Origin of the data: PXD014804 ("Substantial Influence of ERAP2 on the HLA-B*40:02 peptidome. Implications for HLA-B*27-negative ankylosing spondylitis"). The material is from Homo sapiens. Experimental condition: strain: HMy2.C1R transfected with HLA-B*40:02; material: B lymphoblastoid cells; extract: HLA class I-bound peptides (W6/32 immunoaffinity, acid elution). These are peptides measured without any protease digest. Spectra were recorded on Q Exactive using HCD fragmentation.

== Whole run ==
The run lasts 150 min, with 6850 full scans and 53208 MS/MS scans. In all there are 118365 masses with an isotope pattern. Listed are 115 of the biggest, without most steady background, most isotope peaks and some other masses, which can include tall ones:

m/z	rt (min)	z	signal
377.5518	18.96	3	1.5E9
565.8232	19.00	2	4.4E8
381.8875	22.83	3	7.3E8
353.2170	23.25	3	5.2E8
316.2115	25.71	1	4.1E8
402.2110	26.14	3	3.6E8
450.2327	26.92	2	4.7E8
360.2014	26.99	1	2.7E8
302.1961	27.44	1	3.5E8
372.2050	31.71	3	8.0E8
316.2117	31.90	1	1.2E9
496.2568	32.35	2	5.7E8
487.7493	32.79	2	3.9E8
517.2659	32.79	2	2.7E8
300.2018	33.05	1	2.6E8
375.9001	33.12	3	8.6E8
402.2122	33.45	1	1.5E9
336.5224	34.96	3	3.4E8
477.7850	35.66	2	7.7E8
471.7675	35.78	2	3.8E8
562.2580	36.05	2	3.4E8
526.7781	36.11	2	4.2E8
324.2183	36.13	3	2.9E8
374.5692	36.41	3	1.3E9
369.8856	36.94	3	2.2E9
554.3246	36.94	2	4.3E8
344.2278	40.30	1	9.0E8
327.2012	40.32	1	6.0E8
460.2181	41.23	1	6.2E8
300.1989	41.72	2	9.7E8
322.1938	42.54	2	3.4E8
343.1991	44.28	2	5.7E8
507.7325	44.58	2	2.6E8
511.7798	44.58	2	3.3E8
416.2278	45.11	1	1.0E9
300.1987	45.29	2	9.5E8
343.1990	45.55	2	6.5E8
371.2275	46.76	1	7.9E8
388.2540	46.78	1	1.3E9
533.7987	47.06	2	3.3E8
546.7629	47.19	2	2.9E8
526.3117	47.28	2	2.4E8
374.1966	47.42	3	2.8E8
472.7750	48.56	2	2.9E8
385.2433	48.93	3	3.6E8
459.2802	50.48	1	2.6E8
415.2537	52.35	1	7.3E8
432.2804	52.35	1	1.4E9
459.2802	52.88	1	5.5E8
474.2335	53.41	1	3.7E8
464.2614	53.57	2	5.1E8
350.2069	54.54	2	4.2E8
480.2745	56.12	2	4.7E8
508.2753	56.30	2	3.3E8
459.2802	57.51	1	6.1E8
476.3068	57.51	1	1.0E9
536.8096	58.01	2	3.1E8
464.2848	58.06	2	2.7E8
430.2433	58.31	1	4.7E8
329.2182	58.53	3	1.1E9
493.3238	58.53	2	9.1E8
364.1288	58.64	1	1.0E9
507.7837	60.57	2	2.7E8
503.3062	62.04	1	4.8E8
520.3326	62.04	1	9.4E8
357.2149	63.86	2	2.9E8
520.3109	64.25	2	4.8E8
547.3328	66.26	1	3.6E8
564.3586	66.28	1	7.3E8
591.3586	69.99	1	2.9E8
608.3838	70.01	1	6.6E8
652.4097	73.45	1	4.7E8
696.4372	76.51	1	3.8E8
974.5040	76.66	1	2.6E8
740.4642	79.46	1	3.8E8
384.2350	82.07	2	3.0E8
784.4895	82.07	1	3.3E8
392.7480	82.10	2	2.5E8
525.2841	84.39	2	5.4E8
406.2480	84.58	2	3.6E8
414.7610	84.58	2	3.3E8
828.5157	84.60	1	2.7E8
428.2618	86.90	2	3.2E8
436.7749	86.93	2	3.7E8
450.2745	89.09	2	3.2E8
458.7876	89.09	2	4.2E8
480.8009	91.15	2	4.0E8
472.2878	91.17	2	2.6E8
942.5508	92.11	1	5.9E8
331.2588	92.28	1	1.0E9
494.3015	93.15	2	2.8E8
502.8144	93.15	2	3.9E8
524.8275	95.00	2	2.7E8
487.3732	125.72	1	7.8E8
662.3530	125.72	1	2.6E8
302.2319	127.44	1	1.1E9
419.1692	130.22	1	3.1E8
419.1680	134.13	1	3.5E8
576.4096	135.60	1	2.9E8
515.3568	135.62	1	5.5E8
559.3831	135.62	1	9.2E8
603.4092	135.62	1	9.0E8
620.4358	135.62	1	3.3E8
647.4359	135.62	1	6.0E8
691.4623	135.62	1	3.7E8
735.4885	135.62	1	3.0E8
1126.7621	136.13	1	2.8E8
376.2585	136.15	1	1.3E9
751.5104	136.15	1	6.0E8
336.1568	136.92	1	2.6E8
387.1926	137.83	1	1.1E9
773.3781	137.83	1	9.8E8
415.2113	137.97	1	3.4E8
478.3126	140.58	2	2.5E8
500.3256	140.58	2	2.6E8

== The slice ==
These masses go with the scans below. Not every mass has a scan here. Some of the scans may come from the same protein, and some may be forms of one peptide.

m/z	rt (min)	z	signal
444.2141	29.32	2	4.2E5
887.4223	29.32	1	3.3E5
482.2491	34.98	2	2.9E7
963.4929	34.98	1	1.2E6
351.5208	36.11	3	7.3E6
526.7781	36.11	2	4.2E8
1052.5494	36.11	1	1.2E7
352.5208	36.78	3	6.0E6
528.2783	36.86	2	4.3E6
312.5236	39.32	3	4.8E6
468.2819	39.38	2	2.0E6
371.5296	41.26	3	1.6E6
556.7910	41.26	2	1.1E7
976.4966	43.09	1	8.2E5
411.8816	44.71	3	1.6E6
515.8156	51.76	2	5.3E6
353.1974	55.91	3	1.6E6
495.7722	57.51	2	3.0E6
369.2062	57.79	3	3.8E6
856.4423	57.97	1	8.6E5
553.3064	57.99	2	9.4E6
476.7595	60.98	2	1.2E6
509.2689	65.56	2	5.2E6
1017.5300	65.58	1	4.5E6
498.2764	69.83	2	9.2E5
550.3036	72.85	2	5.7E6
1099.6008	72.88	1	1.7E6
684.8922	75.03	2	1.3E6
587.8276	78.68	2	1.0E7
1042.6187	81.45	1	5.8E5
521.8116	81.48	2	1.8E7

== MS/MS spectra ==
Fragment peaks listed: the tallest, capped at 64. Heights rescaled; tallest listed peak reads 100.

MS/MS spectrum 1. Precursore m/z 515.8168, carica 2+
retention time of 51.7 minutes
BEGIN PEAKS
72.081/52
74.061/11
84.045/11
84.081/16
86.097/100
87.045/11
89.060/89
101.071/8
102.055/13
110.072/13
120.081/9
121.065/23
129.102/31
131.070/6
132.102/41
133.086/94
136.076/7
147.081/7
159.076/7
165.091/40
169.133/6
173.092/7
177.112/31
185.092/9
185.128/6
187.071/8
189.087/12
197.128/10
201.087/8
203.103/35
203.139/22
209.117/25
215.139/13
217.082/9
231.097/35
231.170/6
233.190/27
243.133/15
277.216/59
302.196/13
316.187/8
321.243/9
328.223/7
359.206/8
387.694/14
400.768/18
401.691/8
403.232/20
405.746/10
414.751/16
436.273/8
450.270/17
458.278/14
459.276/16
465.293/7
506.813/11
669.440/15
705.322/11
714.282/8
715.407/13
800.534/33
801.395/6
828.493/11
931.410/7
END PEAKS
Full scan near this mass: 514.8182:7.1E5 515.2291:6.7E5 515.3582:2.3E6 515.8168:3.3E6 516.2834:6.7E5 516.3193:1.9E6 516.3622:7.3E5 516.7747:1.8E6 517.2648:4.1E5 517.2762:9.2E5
Putative peptide: TESLRKIAL
ID confidence: 0.99
Protein: Sodium channel and clathrin linker 1 (SCLT1, Q96NL6)
Matched peaks: y1 at 132.102, y2 at 203.139, y7 at 800.534, y7++ at 400.768, y8++ at 465.293, b2 at 231.097, b6 at 715.407, b7 at 828.493, b7++ at 414.751, b8++ at 450.270, y2-H2O at 185.128, b7-H2O++ at 405.746, a1 at 74.061, a2 at 203.103, precursor-H2O++ at 506.813, imm(E-H2O) at 84.045, imm(K-NH3) at 84.081, imm(L/I) at 86.097, imm(E) at 102.055

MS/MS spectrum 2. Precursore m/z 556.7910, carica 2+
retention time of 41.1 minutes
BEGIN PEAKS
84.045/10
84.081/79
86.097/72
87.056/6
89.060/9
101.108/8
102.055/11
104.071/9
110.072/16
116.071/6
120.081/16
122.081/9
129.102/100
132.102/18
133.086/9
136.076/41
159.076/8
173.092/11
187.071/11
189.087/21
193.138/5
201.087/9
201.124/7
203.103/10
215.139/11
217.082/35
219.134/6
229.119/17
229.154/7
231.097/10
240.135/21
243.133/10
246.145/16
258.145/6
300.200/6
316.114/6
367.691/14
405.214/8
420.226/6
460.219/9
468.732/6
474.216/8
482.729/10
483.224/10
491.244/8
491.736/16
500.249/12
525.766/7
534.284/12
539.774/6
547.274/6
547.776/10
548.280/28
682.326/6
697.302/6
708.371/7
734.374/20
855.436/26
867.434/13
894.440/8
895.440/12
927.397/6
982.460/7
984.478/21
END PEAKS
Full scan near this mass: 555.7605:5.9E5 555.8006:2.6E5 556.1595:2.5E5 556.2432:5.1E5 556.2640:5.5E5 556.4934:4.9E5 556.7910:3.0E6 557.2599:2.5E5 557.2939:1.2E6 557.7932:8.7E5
Putative peptide: KEFKNGYNL
ID confidence: 0.99
Protein: Myc-associated zinc finger protein (MAZ, P56270)
Matched peaks: y1 at 132.102, y2 at 246.145, y6 at 708.371, y7 at 855.436, y8 at 984.478, b2 at 258.145, b3 at 405.214, b7 at 867.434, b8++ at 491.244, y2-NH3 at 229.119, b2-H2O at 240.135, b8-NH3++ at 482.729, a1 at 101.108, precursor-NH3++ at 548.280, imm(E-H2O) at 84.045, imm(K-NH3) at 84.081, imm(L/I) at 86.097, imm(N) at 87.056, imm(E) at 102.055, imm(F) at 120.081, imm(Y) at 136.076

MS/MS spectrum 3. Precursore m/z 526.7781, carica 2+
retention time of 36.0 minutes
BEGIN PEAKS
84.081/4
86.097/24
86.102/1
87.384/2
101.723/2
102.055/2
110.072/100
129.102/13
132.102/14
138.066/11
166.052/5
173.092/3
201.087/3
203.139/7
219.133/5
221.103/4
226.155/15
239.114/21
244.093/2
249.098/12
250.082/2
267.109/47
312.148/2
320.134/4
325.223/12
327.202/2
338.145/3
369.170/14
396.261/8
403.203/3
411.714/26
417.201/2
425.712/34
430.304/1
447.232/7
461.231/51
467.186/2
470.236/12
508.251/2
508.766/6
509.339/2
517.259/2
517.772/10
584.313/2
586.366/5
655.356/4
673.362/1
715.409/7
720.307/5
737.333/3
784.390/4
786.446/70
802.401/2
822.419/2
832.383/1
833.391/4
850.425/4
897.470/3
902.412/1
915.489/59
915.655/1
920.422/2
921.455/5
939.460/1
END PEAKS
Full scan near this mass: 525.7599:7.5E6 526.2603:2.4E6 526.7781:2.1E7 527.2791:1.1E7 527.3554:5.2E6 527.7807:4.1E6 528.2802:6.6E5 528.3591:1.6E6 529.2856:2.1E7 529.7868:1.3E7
Putative peptide: HEAERNIAL
ID confidence: 0.99
Protein: E3 SUMO-protein ligase RanBP2 (RANBP2, P49792) (or a close relative)
Matched peaks: y1 at 132.102, y2 at 203.139, y5 at 586.366, y6 at 715.409, y7 at 786.446, y8 at 915.489, b2 at 267.109, b3 at 338.145, b4 at 467.186, b5++ at 312.148, b6 at 737.333, b6++ at 369.170, b7++ at 425.712, b8 at 921.455, b8++ at 461.231, y8-H2O at 897.470, b2-H2O at 249.098, b3-H2O at 320.134, b6-NH3 at 720.307, b7-NH3 at 833.391, b7-NH3++ at 417.201, a2 at 239.114, precursor-H2O++ at 517.772, internal EA-CO at 173.092, internal EA at 201.087, imm(L/I) at 86.097, imm(E) at 102.055, imm(H) at 110.072

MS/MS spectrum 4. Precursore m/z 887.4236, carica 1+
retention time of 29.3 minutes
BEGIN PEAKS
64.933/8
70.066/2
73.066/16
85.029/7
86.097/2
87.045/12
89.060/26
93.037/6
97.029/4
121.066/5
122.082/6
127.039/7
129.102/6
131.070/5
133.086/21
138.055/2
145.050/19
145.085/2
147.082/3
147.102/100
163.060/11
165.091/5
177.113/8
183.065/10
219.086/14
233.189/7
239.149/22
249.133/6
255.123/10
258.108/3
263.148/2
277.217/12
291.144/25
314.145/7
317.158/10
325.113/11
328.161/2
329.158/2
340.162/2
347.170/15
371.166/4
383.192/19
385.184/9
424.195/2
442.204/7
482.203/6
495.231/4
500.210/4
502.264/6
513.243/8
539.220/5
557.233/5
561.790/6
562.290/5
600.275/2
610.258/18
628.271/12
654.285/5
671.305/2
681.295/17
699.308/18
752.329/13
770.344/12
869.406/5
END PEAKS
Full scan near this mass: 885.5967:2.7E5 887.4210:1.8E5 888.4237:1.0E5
Putative peptide: GEAGAGGGAAAV
ID confidence: 0.99
Protein: Myc-associated zinc finger protein (MAZ, P56270)
Matched peaks: y7 at 502.264, b3 at 258.108, b7 at 500.210, b8 at 557.233, b9 at 628.271, b10 at 699.308, b11 at 770.344, b7-H2O at 482.203, b8-H2O at 539.220, b9-H2O at 610.258, b10-H2O at 681.295, b11-H2O at 752.329, a9 at 600.275, precursor-H2O at 869.406

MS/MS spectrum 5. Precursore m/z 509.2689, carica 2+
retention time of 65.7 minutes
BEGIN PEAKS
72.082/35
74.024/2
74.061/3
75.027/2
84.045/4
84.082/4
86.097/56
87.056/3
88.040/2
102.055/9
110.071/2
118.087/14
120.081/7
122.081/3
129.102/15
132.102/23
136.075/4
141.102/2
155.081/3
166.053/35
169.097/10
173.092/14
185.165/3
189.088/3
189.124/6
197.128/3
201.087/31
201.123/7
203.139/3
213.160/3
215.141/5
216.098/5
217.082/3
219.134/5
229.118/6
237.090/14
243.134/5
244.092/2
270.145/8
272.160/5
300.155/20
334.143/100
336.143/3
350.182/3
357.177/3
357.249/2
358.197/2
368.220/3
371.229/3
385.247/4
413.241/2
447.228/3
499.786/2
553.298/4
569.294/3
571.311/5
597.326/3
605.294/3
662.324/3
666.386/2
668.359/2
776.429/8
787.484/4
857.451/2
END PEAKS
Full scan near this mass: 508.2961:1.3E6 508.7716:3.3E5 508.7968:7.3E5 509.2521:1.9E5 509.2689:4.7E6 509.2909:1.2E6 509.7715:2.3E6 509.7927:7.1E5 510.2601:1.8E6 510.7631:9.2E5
Putative peptide: AEVLTGIPAM[Oxidation]
ID confidence: 0.99
Protein: Interleukin-1 receptor-associated kinase-like 2 (IRAK2, O43187)
Matched peaks: y1 at 166.053, y2 at 237.090, y3 at 334.143, y4 at 447.228, y6 at 605.294, b2 at 201.087, b3 at 300.155, b4 at 413.241, b6 at 571.311, y3-CH4SO at 270.145, b6-H2O at 553.298, b7-H2O at 666.386, a2 at 173.092, a3 at 272.160, a4 at 385.247, internal PA-CO at 141.102, internal PA at 169.097, internal VL-CO at 185.165, internal LT-H2O at 197.128, internal EV-CO at 201.123, internal VL at 213.160, internal LT at 215.141, internal EV at 229.118, internal VLTG at 371.229, imm(V) at 72.082, imm(T) at 74.061, imm(E-H2O) at 84.045, imm(L/I) at 86.097, imm(E) at 102.055

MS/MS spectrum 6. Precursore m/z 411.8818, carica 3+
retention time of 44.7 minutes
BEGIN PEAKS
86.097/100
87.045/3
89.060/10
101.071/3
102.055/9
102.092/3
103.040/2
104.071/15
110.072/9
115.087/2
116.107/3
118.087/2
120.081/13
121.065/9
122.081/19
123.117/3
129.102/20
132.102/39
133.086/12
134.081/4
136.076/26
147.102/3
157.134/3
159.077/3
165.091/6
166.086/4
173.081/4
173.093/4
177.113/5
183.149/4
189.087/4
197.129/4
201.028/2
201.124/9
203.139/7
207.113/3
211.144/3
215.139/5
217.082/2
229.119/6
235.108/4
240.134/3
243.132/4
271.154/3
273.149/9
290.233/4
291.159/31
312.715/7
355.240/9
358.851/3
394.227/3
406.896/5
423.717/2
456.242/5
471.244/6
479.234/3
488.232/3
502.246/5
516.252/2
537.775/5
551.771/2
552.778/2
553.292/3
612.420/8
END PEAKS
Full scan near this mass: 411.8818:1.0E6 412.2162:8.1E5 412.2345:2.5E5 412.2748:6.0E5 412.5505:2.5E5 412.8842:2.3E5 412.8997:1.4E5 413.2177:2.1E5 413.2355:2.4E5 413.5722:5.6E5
Putative peptide: VEM[Oxidation]HNKIYAI
ID confidence: 0.25
Protein: Hexokinase-1 (HK1, P19367) (or a close relative), if the peptide is right
Matched peaks: y1 at 132.102, y2 at 203.139, b2 at 229.119, b8++ at 516.252, b9++ at 551.771, a2 at 201.124, imm(L/I) at 86.097, imm(E) at 102.055, imm(H) at 110.072, imm(Y) at 136.076

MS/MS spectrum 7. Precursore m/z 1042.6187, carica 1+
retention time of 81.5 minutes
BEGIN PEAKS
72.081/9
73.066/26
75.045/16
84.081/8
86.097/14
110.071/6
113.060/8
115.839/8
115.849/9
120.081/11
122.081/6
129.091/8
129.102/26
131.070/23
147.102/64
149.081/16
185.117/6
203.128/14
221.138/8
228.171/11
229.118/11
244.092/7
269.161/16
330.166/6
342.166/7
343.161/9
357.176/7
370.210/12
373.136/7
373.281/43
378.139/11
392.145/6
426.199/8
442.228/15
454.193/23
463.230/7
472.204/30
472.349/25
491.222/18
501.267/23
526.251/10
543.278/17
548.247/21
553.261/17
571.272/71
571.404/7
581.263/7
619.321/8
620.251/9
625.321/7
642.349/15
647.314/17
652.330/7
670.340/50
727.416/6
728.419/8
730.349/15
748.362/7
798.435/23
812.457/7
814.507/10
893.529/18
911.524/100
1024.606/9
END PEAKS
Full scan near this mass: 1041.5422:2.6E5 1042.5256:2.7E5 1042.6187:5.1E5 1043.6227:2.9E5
Putative peptide: VEGADVVKLL
ID confidence: 0.99
Protein: Hexokinase-1 (HK1, P19367)
Matched peaks: y3 at 373.281, y4 at 472.349, y8 at 814.507, b2 at 229.118, b4 at 357.176, b5 at 472.204, b6 at 571.272, b7 at 670.340, b8 at 798.435, b9 at 911.524, b5-H2O at 454.193, b6-H2O at 553.261, b7-H2O at 652.330, a6 at 543.278, a7 at 642.349, precursor-H2O at 1024.606, internal VK at 228.171, internal GAD at 244.092, internal GADV at 343.161, internal EGAD at 373.136, imm(V) at 72.081, imm(K-NH3) at 84.081, imm(L/I) at 86.097

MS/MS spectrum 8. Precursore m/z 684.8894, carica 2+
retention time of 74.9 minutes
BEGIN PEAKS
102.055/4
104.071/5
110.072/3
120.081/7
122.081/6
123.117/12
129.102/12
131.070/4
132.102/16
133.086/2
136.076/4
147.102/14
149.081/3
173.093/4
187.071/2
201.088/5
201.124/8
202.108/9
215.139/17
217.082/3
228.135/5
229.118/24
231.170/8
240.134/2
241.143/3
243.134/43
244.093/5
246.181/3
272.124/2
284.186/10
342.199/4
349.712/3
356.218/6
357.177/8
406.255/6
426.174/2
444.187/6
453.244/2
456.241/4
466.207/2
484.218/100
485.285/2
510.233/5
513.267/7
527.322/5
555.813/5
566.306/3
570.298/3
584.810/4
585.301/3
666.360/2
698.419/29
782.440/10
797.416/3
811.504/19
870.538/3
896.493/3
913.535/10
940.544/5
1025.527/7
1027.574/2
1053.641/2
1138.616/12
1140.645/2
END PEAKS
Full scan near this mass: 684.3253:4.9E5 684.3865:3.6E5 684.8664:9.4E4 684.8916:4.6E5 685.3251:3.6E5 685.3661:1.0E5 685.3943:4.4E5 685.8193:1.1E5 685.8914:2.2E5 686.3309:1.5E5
Putative peptide: VELNPTQKDLVL
ID confidence: 0.99
Protein: E3 SUMO-protein ligase RanBP2 (RANBP2, P49792) (or a close relative)
Matched peaks: y1 at 132.102, y2 at 231.170, y8 at 913.535, y9 at 1027.574, b2 at 229.118, b3 at 342.199, b4 at 456.241, b9 at 1025.527, b9++ at 513.267, b10 at 1138.616, a2 at 201.124, internal ELN at 357.177, imm(E) at 102.055

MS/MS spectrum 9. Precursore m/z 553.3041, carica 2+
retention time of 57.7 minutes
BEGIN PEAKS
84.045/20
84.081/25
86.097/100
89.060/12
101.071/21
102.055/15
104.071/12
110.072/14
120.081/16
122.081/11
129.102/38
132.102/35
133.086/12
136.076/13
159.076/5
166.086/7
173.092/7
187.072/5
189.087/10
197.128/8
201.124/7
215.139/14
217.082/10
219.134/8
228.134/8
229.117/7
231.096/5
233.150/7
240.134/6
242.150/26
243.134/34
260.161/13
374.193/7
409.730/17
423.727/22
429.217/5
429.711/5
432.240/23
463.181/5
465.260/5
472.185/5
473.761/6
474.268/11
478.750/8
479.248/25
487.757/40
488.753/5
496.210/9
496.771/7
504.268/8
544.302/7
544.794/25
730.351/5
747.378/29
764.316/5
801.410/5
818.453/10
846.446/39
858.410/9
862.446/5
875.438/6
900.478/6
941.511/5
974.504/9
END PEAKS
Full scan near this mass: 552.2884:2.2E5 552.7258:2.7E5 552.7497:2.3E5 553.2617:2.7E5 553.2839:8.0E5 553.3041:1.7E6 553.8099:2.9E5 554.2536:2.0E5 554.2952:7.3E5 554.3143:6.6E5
Putative peptide: KERGFEVQL
ID confidence: 0.90
Protein: Sodium channel and clathrin linker 1 (SCLT1, Q96NL6)
Matched peaks: y1 at 132.102, y2 at 260.161, b6 at 747.378, b6++ at 374.193, b7 at 846.446, b7++ at 423.727, b8 at 974.504, b8++ at 487.757, y2-H2O at 242.150, y2-NH3 at 243.134, b2-H2O at 240.134, b6-NH3 at 730.351, b8-H2O++ at 478.750, b8-NH3++ at 479.248, a7 at 818.453, precursor-H2O++ at 544.302, precursor-NH3++ at 544.794, internal EV-CO at 201.124, internal VQ at 228.134, internal EV at 229.117, imm(E-H2O) at 84.045, imm(K-NH3) at 84.081, imm(L/I) at 86.097, imm(Q) at 101.071, imm(E) at 102.055, imm(F) at 120.081

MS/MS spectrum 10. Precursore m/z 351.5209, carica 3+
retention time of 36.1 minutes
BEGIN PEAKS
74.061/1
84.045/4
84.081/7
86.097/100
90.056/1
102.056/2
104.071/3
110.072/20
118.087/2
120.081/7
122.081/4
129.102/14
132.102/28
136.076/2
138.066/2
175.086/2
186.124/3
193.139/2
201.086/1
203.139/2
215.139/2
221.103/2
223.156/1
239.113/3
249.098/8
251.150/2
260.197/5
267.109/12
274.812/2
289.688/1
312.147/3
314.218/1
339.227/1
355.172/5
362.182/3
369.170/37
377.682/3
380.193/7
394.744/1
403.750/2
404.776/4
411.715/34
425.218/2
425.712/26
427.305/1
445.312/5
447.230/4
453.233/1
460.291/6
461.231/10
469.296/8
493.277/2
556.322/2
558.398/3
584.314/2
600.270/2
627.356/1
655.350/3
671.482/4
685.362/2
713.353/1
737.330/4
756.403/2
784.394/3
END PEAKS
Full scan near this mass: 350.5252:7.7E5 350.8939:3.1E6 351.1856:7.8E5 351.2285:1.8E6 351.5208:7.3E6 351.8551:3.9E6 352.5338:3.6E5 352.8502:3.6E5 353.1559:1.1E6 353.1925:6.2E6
The same neutral mass as scan 3, at another charge and at about the same time. The peaks in common include that scan's b2, b5++, b6, b6++, b7++, b8++, y1 and y2.
Putative peptide: HEAERNIAL
ID confidence: 0.99
Protein: E3 SUMO-protein ligase RanBP2 (RANBP2, P49792) (or a close relative)
Matched peaks: y1 at 132.102, y2 at 203.139, b2 at 267.109, b5++ at 312.147, b6 at 737.330, b6++ at 369.170, b7++ at 425.712, b8++ at 461.231, b2-H2O at 249.098, a2 at 239.113, internal EA at 201.086, imm(E-H2O) at 84.045, imm(L/I) at 86.097, imm(E) at 102.056, imm(H) at 110.072
Looks chimeric with: IEHLIGKKL, 3+, precursor 350.89. Ions: y2 at 260.197, b3 at 380.193, y4 at 445.312, b4 at 493.277, y5 at 558.398, y6 at 671.482

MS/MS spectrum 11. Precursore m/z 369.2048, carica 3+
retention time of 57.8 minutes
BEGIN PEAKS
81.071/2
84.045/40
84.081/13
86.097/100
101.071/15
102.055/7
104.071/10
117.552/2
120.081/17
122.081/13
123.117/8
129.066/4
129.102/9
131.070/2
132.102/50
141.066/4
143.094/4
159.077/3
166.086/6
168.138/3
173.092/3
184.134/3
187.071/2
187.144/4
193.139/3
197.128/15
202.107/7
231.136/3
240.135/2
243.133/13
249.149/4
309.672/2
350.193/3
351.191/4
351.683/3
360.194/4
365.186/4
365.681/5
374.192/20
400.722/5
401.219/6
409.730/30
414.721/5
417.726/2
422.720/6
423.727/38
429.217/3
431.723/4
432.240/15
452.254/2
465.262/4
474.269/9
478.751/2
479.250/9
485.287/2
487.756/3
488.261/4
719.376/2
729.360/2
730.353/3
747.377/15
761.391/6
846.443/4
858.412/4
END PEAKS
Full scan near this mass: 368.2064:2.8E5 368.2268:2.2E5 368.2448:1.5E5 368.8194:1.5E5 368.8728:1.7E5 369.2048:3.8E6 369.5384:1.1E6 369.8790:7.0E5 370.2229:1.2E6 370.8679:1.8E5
Same neutral mass as scan 9, in a different charge state and at about the same time. The peaks in common include that scan's b6, b6++, b7, b7++, b8++ and y1.
Putative peptide: KERGFEVQL
ID confidence: 0.98
Protein: Sodium channel and clathrin linker 1 (SCLT1, Q96NL6)
Matched peaks: y1 at 132.102, b5++ at 309.672, b6 at 747.377, b6++ at 374.192, b7 at 846.443, b7++ at 423.727, b8++ at 487.756, y2-NH3 at 243.133, b2-H2O at 240.135, b6-NH3 at 730.353, b6-H2O++ at 365.186, b6-NH3++ at 365.681, b7-H2O++ at 414.721, b8-H2O++ at 478.751, imm(E-H2O) at 84.045, imm(K-NH3) at 84.081, imm(L/I) at 86.097, imm(Q) at 101.071, imm(E) at 102.055, imm(F) at 120.081

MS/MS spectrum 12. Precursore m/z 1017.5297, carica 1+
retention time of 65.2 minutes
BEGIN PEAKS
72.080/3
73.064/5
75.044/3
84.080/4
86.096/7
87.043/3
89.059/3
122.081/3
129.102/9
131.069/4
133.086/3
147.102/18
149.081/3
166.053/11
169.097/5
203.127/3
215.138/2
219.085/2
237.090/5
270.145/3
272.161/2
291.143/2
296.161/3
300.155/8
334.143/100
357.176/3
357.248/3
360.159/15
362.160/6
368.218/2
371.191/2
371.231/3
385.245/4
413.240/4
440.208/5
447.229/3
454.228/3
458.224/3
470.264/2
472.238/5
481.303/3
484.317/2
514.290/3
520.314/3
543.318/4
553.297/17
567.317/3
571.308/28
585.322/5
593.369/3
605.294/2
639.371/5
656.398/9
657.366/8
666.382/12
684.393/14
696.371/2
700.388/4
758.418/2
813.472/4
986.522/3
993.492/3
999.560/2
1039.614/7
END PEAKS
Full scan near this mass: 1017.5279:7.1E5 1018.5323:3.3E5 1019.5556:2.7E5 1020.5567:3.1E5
The same neutral mass as scan 5, in a different charge state and at about the same time. Shared peaks include that scan's b3, b4, b6, y1, y2, y3, y4 and y6.
Putative peptide: AEVLTGIPAM[Oxidation]
ID confidence: 0.99
Protein: Interleukin-1 receptor-associated kinase-like 2 (IRAK2, O43187)
Matched peaks: y1 at 166.053, y2 at 237.090, y3 at 334.143, y4 at 447.229, y6 at 605.294, b3 at 300.155, b4 at 413.240, b5 at 514.290, b6 at 571.308, b7 at 684.393, y3-CH4SO at 270.145, b6-H2O at 553.297, b7-H2O at 666.382, a3 at 272.161, a4 at 385.245, a7 at 656.398, internal PA at 169.097, internal LT at 215.138, internal VLTG at 371.231, imm(V) at 72.080, imm(L/I) at 86.096

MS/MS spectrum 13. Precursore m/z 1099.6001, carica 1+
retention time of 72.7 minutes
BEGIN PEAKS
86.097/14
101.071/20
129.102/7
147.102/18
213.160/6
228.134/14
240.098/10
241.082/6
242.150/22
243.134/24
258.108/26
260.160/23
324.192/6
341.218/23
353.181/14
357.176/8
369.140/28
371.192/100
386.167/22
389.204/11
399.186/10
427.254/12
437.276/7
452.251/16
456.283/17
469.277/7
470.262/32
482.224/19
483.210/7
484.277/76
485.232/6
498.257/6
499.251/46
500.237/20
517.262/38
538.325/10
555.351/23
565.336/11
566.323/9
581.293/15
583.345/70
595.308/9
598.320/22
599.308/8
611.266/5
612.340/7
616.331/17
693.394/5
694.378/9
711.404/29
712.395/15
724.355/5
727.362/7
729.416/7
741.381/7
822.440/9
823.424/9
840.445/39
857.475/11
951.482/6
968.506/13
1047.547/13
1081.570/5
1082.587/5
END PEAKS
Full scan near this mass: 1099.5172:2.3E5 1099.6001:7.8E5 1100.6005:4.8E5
Putative peptide: LEQLVQEQL
ID confidence: 0.99
Protein: Bcl-2-like protein 12 (BCL2L12, Q9HB09)
Matched peaks: y2 at 260.160, y3 at 389.204, y4 at 517.262, y5 at 616.331, y6 at 729.416, y7 at 857.475, b2 at 243.134, b3 at 371.192, b4 at 484.277, b5 at 583.345, b6 at 711.404, b7 at 840.445, b8 at 968.506, y2-H2O at 242.150, y4-H2O at 499.251, y4-NH3 at 500.237, y5-H2O at 598.320, y5-NH3 at 599.308, y6-NH3 at 712.395, b5-H2O at 565.336, b5-NH3 at 566.323, b6-H2O at 693.394, b6-NH3 at 694.378, b7-H2O at 822.440, b7-NH3 at 823.424, b8-NH3 at 951.482, a4 at 456.283, a5 at 555.351, internal LV at 213.160, internal VQ at 228.134, internal EQ-H2O at 240.098, internal EQ at 258.108, internal QLV at 341.218, internal VQE at 357.176, internal QEQ at 386.167, internal QLVQ at 469.277, internal EQLV at 470.262, imm(L/I) at 86.097, imm(Q) at 101.071

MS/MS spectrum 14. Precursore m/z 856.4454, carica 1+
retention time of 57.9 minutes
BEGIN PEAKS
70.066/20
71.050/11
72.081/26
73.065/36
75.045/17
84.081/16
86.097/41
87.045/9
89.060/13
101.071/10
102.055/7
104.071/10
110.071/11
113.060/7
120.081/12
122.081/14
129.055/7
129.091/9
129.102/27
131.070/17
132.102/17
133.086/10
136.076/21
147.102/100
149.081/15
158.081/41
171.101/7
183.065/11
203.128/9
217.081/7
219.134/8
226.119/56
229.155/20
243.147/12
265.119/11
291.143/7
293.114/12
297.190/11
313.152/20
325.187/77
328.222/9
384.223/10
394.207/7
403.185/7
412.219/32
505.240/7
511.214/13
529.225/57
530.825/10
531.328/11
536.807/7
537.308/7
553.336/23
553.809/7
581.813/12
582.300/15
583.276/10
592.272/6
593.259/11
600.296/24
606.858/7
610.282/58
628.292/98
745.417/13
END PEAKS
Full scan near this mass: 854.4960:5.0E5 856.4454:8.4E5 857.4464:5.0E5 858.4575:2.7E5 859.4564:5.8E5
Putative peptide: SESPQVPL
ID confidence: 0.99
Protein: Polycomb group protein ASXL1 (ASXL1, Q8IXJ9)
Matched peaks: y1 at 132.102, y2 at 229.155, y3 at 328.222, y5 at 553.336, b2 at 217.081, b5 at 529.225, b6 at 628.292, b5-H2O at 511.214, b6-H2O at 610.282, a6 at 600.296, internal SPQ at 313.152, internal PQV at 325.187, internal SPQV at 412.219, imm(P) at 70.066, imm(V) at 72.081, imm(L/I) at 86.097, imm(Q) at 101.071, imm(E) at 102.055

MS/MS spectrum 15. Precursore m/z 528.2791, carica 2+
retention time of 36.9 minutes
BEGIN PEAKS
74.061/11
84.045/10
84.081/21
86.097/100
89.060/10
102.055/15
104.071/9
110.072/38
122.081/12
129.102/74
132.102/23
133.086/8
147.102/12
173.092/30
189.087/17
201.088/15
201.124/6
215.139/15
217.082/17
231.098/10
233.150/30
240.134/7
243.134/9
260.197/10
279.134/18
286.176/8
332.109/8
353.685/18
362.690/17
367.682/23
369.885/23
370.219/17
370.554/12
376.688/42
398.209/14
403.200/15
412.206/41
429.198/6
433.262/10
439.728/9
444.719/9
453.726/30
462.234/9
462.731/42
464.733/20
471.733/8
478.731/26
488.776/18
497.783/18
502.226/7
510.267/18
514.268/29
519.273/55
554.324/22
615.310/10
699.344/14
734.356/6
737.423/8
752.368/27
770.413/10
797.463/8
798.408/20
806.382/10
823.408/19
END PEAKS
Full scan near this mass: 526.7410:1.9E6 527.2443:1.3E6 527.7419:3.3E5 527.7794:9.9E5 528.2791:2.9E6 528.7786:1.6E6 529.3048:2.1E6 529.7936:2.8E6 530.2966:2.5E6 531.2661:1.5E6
Putative peptide: EESRIHATL
ID confidence: 0.99
Protein: Coiled-coil domain-containing protein 93 (CCDC93, Q567U6)
Matched peaks: y1 at 132.102, y2 at 233.150, y5 at 554.324, y7 at 797.463, b4 at 502.226, b5 at 615.310, b6 at 752.368, b6++ at 376.688, b7 at 823.408, b7++ at 412.206, b8++ at 462.731, y2-H2O at 215.139, y3-H2O at 286.176, b6-H2O at 734.356, b6-H2O++ at 367.682, b7-NH3 at 806.382, b7-H2O++ at 403.200, b8-H2O++ at 453.726, a1 at 102.055, a2 at 231.098, precursor-H2O++ at 519.273, internal AT at 173.092, internal ES-CO at 189.087, internal ES at 217.082, imm(T) at 74.061, imm(E-H2O) at 84.045, imm(L/I) at 86.097, imm(H) at 110.072

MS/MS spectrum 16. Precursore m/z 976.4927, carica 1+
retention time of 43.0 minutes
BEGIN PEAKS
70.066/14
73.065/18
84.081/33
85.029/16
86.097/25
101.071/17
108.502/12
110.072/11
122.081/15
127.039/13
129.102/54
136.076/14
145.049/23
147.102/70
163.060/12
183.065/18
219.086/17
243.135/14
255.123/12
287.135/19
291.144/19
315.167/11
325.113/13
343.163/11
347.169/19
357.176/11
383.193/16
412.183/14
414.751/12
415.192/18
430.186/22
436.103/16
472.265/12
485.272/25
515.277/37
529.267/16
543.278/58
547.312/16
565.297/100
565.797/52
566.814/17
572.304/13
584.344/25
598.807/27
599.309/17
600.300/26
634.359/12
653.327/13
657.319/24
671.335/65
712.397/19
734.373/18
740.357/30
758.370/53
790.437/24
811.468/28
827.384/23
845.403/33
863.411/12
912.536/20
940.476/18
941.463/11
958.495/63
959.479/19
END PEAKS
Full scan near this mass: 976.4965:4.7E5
Putative peptide: GEKDLGASSL
ID confidence: 0.99
Protein: Histone-lysine N-methyltransferase EHMT1 (EHMT1, Q9H9B1)
Matched peaks: y6 at 547.312, y8 at 790.437, b3 at 315.167, b4 at 430.186, b5 at 543.278, b6 at 600.300, b7 at 671.335, b8 at 758.370, b9 at 845.403, b7-H2O at 653.327, b8-H2O at 740.357, b9-H2O at 827.384, a6 at 572.304, precursor-H2O at 958.495, precursor-NH3 at 959.479, internal DLGA at 357.176, imm(K-NH3) at 84.081, imm(L/I) at 86.097
Looks chimeric with: GEGVKLQVM[Oxidation], 1+, precursor 976.52. Ions: b4 at 343.163, b6 at 584.344, y5 at 634.359, b7 at 712.397, b8 at 811.468

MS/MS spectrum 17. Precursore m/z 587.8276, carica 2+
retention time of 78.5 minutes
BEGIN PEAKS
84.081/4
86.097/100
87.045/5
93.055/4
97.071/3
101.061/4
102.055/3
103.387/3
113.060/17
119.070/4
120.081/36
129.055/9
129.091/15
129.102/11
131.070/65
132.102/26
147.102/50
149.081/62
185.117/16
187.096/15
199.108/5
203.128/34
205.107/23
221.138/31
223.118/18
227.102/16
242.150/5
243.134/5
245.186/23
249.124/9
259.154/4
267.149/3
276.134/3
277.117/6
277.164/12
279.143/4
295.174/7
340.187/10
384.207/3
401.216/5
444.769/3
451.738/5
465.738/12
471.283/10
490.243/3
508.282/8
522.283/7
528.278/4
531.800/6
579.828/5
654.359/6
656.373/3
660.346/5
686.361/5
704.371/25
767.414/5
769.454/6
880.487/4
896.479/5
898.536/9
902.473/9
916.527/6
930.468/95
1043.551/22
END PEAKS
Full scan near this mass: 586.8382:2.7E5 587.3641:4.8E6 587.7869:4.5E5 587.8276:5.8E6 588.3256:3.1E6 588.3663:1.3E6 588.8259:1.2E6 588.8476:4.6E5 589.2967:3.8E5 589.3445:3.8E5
Putative peptide: FEGRITPELL
ID confidence: 0.99
Protein: Hexokinase-1 (HK1, P19367)
Matched peaks: y1 at 132.102, y2 at 245.186, y4 at 471.283, y8 at 898.536, b2 at 277.117, b4 at 490.243, b6 at 704.371, b7++ at 401.216, b8 at 930.468, b8++ at 465.738, b9 at 1043.551, b9++ at 522.283, b6-H2O at 686.361, a2 at 249.124, a8 at 902.473, internal TP at 199.108, internal PE at 227.102, internal EL at 243.134, internal PEL at 340.187, imm(L/I) at 86.097, imm(E) at 102.055, imm(F) at 120.081
Looks chimeric with: RELEKLFQL, 2+, precursor 588.34. Ions: b4 at 528.278, b5 at 656.373, b6 at 769.454, b7 at 916.527

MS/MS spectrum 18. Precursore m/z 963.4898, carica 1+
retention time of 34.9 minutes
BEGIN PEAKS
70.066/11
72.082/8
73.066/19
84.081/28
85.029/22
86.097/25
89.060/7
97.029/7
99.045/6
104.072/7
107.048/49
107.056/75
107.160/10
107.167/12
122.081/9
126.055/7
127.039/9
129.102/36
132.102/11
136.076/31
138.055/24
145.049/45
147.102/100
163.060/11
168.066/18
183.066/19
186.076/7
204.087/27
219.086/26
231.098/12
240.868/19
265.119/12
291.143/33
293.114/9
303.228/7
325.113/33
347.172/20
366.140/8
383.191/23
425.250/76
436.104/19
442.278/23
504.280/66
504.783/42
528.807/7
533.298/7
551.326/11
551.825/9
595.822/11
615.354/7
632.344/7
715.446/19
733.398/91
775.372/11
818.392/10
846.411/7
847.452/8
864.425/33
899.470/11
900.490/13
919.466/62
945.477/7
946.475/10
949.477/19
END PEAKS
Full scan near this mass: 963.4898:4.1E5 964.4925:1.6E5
Putative peptide: TEYQPRAV
ID confidence: 0.95
Protein: Polycomb group protein ASXL1 (ASXL1, Q8IXJ9)
Matched peaks: y4 at 442.278, y6 at 733.398, b2 at 231.098, b6 at 775.372, b7 at 846.411, y4-NH3 at 425.250, precursor-H2O at 945.477, imm(P) at 70.066, imm(V) at 72.082, imm(Y) at 136.076

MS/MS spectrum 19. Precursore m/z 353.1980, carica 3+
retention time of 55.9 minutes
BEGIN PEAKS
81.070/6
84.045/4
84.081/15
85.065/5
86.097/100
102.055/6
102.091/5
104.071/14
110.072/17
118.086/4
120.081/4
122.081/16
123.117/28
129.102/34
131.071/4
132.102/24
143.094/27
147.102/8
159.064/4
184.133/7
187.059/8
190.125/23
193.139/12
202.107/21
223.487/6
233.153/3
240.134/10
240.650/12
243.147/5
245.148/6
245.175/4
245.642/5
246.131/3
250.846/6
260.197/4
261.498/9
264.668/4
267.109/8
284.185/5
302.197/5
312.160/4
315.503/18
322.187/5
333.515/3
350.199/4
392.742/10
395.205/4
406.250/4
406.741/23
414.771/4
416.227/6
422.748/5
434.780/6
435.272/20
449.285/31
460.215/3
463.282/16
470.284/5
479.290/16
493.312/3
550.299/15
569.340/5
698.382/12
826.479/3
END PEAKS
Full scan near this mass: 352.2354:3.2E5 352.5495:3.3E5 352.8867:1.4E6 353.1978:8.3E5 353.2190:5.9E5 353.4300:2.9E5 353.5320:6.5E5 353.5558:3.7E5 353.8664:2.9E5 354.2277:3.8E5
Putative peptide: HEKLDFRL
ID confidence: 0.98
Protein: AP-3 complex subunit delta-1 (AP3D1, O14617)
Matched peaks: y1 at 132.102, y3 at 435.272, y4 at 550.299, b2 at 267.109, b3 at 395.205, b5++ at 312.160, b4-H2O++ at 245.642, imm(E-H2O) at 84.045, imm(K-NH3) at 84.081, imm(L/I) at 86.097, imm(E) at 102.055, imm(H) at 110.072, imm(F) at 120.081

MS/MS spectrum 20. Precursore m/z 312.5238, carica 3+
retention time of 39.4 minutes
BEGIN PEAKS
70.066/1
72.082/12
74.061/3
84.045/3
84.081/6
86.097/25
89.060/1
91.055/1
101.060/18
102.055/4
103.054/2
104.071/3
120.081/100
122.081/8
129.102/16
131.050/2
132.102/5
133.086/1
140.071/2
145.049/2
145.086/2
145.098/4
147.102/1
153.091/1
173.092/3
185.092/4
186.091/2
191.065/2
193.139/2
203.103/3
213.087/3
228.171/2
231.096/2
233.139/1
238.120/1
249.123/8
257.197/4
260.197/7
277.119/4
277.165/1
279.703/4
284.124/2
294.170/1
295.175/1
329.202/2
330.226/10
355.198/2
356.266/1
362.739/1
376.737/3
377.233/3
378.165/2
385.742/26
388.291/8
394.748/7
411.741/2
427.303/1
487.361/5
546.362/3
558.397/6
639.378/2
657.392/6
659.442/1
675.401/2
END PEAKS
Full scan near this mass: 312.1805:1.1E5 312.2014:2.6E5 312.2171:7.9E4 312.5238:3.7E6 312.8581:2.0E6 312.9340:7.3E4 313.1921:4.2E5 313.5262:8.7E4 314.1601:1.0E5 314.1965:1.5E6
Putative peptide: FETAVKKL
ID confidence: 0.99
Protein: E3 SUMO-protein ligase RanBP2 (RANBP2, P49792)
Matched peaks: y1 at 132.102, y2 at 260.197, y3 at 388.291, y4 at 487.361, y5 at 558.397, y5++ at 279.703, y6 at 659.442, y6++ at 330.226, y7++ at 394.748, b2 at 277.119, b3 at 378.165, y7-H2O++ at 385.742, a2 at 249.123, internal TA-CO at 145.098, internal TA at 173.092, internal ET-CO at 203.103, internal ET-H2O at 213.087, internal VK at 228.171, internal ET at 231.096, internal KK at 257.197, internal VKK at 356.266, internal AVKK at 427.303, imm(V) at 72.082, imm(T) at 74.061, imm(E-H2O) at 84.045, imm(K-NH3) at 84.081, imm(L/I) at 86.097, imm(E) at 102.055, imm(F) at 120.081

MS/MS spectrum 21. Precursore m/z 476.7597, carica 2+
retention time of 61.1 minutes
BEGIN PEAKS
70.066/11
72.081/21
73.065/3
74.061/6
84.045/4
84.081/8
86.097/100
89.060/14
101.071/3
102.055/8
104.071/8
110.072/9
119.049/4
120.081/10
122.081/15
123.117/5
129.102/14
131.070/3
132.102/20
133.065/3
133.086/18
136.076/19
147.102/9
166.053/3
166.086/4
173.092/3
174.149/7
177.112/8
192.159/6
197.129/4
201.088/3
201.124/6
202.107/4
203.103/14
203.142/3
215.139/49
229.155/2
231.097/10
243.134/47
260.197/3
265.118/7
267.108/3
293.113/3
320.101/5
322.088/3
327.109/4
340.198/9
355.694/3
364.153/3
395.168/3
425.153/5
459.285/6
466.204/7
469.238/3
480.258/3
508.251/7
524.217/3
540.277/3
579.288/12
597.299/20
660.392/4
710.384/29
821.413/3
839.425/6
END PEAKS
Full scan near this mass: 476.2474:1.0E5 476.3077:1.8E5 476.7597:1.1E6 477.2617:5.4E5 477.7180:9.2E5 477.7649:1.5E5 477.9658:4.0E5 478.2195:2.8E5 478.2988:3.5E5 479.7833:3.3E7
Putative peptide: LELGAEHAL
ID confidence: 0.99
Protein: RCC1 domain-containing protein 1 (RCCD1, A6NED2)
Matched peaks: y1 at 132.102, y3 at 340.198, y4 at 469.238, y5 at 540.277, y6 at 597.299, y7 at 710.384, y7++ at 355.694, y8 at 839.425, b2 at 243.134, b8 at 821.413, y6-H2O at 579.288, a2 at 215.139, internal AE-CO at 173.092, internal AE at 201.088, internal EH at 267.108, internal GAEH at 395.168, imm(E-H2O) at 84.045, imm(L/I) at 86.097, imm(E) at 102.055, imm(H) at 110.072

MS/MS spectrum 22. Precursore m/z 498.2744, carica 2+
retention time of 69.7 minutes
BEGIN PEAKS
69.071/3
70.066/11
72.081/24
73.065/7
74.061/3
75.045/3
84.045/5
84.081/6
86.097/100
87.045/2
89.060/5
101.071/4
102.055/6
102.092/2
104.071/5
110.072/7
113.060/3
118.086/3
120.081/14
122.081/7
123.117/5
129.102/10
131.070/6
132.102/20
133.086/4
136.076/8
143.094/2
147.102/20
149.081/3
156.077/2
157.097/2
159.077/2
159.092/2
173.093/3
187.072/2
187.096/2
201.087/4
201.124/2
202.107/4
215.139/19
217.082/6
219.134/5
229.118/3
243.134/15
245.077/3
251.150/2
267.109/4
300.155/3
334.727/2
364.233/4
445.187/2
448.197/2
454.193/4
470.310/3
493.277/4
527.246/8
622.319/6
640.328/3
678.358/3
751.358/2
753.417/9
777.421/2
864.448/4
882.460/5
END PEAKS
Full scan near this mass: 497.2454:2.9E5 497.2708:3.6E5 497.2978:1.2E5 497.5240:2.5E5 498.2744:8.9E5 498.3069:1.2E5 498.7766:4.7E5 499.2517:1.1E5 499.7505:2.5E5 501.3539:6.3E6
Putative peptide: IEIIHEEL
ID confidence: 0.98
Protein: Obg-like ATPase 1 (OLA1, Q9NTK5)
Matched peaks: y1 at 132.102, y4 at 527.246, y5 at 640.328, y6 at 753.417, y7 at 882.460, b2 at 243.134, b7 at 864.448, y5-H2O at 622.319, a2 at 215.139, internal IH at 251.150, internal HE at 267.109, internal IIH at 364.233, internal EIIH at 493.277, imm(E-H2O) at 84.045, imm(L/I) at 86.097, imm(E) at 102.055, imm(H) at 110.072

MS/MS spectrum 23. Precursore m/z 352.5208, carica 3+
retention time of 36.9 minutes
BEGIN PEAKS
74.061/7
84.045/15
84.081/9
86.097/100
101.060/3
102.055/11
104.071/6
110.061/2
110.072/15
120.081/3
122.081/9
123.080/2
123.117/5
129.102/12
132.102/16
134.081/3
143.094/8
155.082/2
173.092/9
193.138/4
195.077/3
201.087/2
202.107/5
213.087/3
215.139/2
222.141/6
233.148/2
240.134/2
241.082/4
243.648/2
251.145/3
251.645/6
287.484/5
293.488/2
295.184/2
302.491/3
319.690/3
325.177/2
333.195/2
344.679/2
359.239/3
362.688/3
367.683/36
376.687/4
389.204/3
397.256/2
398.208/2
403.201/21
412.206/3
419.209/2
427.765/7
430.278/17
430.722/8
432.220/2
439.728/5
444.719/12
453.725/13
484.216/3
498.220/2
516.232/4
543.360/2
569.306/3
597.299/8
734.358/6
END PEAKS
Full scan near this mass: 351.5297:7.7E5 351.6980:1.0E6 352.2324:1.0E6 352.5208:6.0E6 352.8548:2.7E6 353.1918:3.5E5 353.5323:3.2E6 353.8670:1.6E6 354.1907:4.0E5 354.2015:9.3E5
The same neutral mass as scan 15, at another charge and at about the same time. Recurring here: that scan's b6++, b7++, y1 and y2.
Putative peptide: EESRIHATL
ID confidence: 0.90
Protein: Coiled-coil domain-containing protein 93 (CCDC93, Q567U6)
Matched peaks: y1 at 132.102, y2 at 233.148, b6++ at 376.687, b7++ at 412.206, y2-H2O at 215.139, b2-H2O at 241.082, b4-H2O at 484.216, b5-H2O at 597.299, b6-H2O at 734.358, b6-H2O++ at 367.683, b7-H2O++ at 403.201, b8-H2O++ at 453.725, a1 at 102.055, internal AT-H2O at 155.082, internal AT at 173.092, imm(T) at 74.061, imm(E-H2O) at 84.045, imm(L/I) at 86.097, imm(H) at 110.072

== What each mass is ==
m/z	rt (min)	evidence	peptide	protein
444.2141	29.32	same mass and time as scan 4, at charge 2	GEAGAGGGAAAV	MAZ
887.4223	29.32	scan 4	GEAGAGGGAAAV	MAZ
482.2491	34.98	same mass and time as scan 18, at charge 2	TEYQPRAV	ASXL1
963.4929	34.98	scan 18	TEYQPRAV	ASXL1
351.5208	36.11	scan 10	HEAERNIAL	RANBP2 (or a close relative)
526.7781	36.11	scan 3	HEAERNIAL	RANBP2 (or a close relative)
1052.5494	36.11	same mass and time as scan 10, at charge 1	HEAERNIAL	RANBP2 (or a close relative)
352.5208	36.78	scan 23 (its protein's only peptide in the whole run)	EESRIHATL	CCDC93 (rests on one peptide)
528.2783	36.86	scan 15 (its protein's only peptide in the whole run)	EESRIHATL	CCDC93 (rests on one peptide)
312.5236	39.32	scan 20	FETAVKKL	RANBP2
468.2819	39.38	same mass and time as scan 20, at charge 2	FETAVKKL	RANBP2
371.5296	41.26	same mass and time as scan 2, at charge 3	KEFKNGYNL	MAZ
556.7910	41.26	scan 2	KEFKNGYNL	MAZ
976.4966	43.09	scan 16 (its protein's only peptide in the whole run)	GEKDLGASSL	EHMT1 (rests on one peptide)
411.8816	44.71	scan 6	VEM[Oxidation]HNKIYAI (only a guess)	HK1 (or a close relative), if the peptide is right
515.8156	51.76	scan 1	TESLRKIAL	SCLT1
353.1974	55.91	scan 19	HEKLDFRL	AP3D1
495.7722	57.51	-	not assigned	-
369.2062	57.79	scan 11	KERGFEVQL	SCLT1
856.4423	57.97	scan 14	SESPQVPL	ASXL1
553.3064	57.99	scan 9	KERGFEVQL	SCLT1
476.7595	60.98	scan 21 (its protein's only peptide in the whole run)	LELGAEHAL	RCCD1 (rests on one peptide)
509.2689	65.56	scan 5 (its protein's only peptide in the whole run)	AEVLTGIPAM[Oxidation]	IRAK2 (rests on one peptide)
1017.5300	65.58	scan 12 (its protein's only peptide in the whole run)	AEVLTGIPAM[Oxidation]	IRAK2 (rests on one peptide)
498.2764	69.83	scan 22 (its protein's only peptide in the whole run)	IEIIHEEL	OLA1 (rests on one peptide)
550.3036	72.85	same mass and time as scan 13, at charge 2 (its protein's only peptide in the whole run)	LEQLVQEQL	BCL2L12 (rests on one peptide)
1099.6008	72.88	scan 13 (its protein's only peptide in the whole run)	LEQLVQEQL	BCL2L12 (rests on one peptide)
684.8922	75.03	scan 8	VELNPTQKDLVL	RANBP2 (or a close relative)
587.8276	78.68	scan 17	FEGRITPELL	HK1
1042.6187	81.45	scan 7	VEGADVVKLL	HK1
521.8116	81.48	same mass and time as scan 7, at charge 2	VEGADVVKLL	HK1

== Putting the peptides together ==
- Scans 1, 9 and 11: 2 peptides of Sodium channel and clathrin linker 1 (SCLT1, Q96NL6). These scans cover residues 527-535 and 555-563 of its 688 residues.
- Scans 2 and 4: 2 peptides of Myc-associated zinc finger protein (MAZ, P56270). These scans cover residues 197-205 and 249-260 of its 477 residues.
- Scans 3, 8, 10 and 20: 3 peptides of E3 SUMO-protein ligase RanBP2 (RANBP2, P49792). These scans cover residues 87-98, 189-197 and 2677-2684 of its 3224 residues. 2 of the peptides could also come from a close relative.
- Scans 7 and 17: 2 peptides of Hexokinase-1 (HK1, P19367). These scans cover residues 180-189 and 320-329 of its 917 residues. Scan 6 may belong here too.
- Scans 14 and 18: 2 peptides of Polycomb group protein ASXL1 (ASXL1, Q8IXJ9). These scans cover residues 1085-1092 and 1131-1138 of its 1541 residues.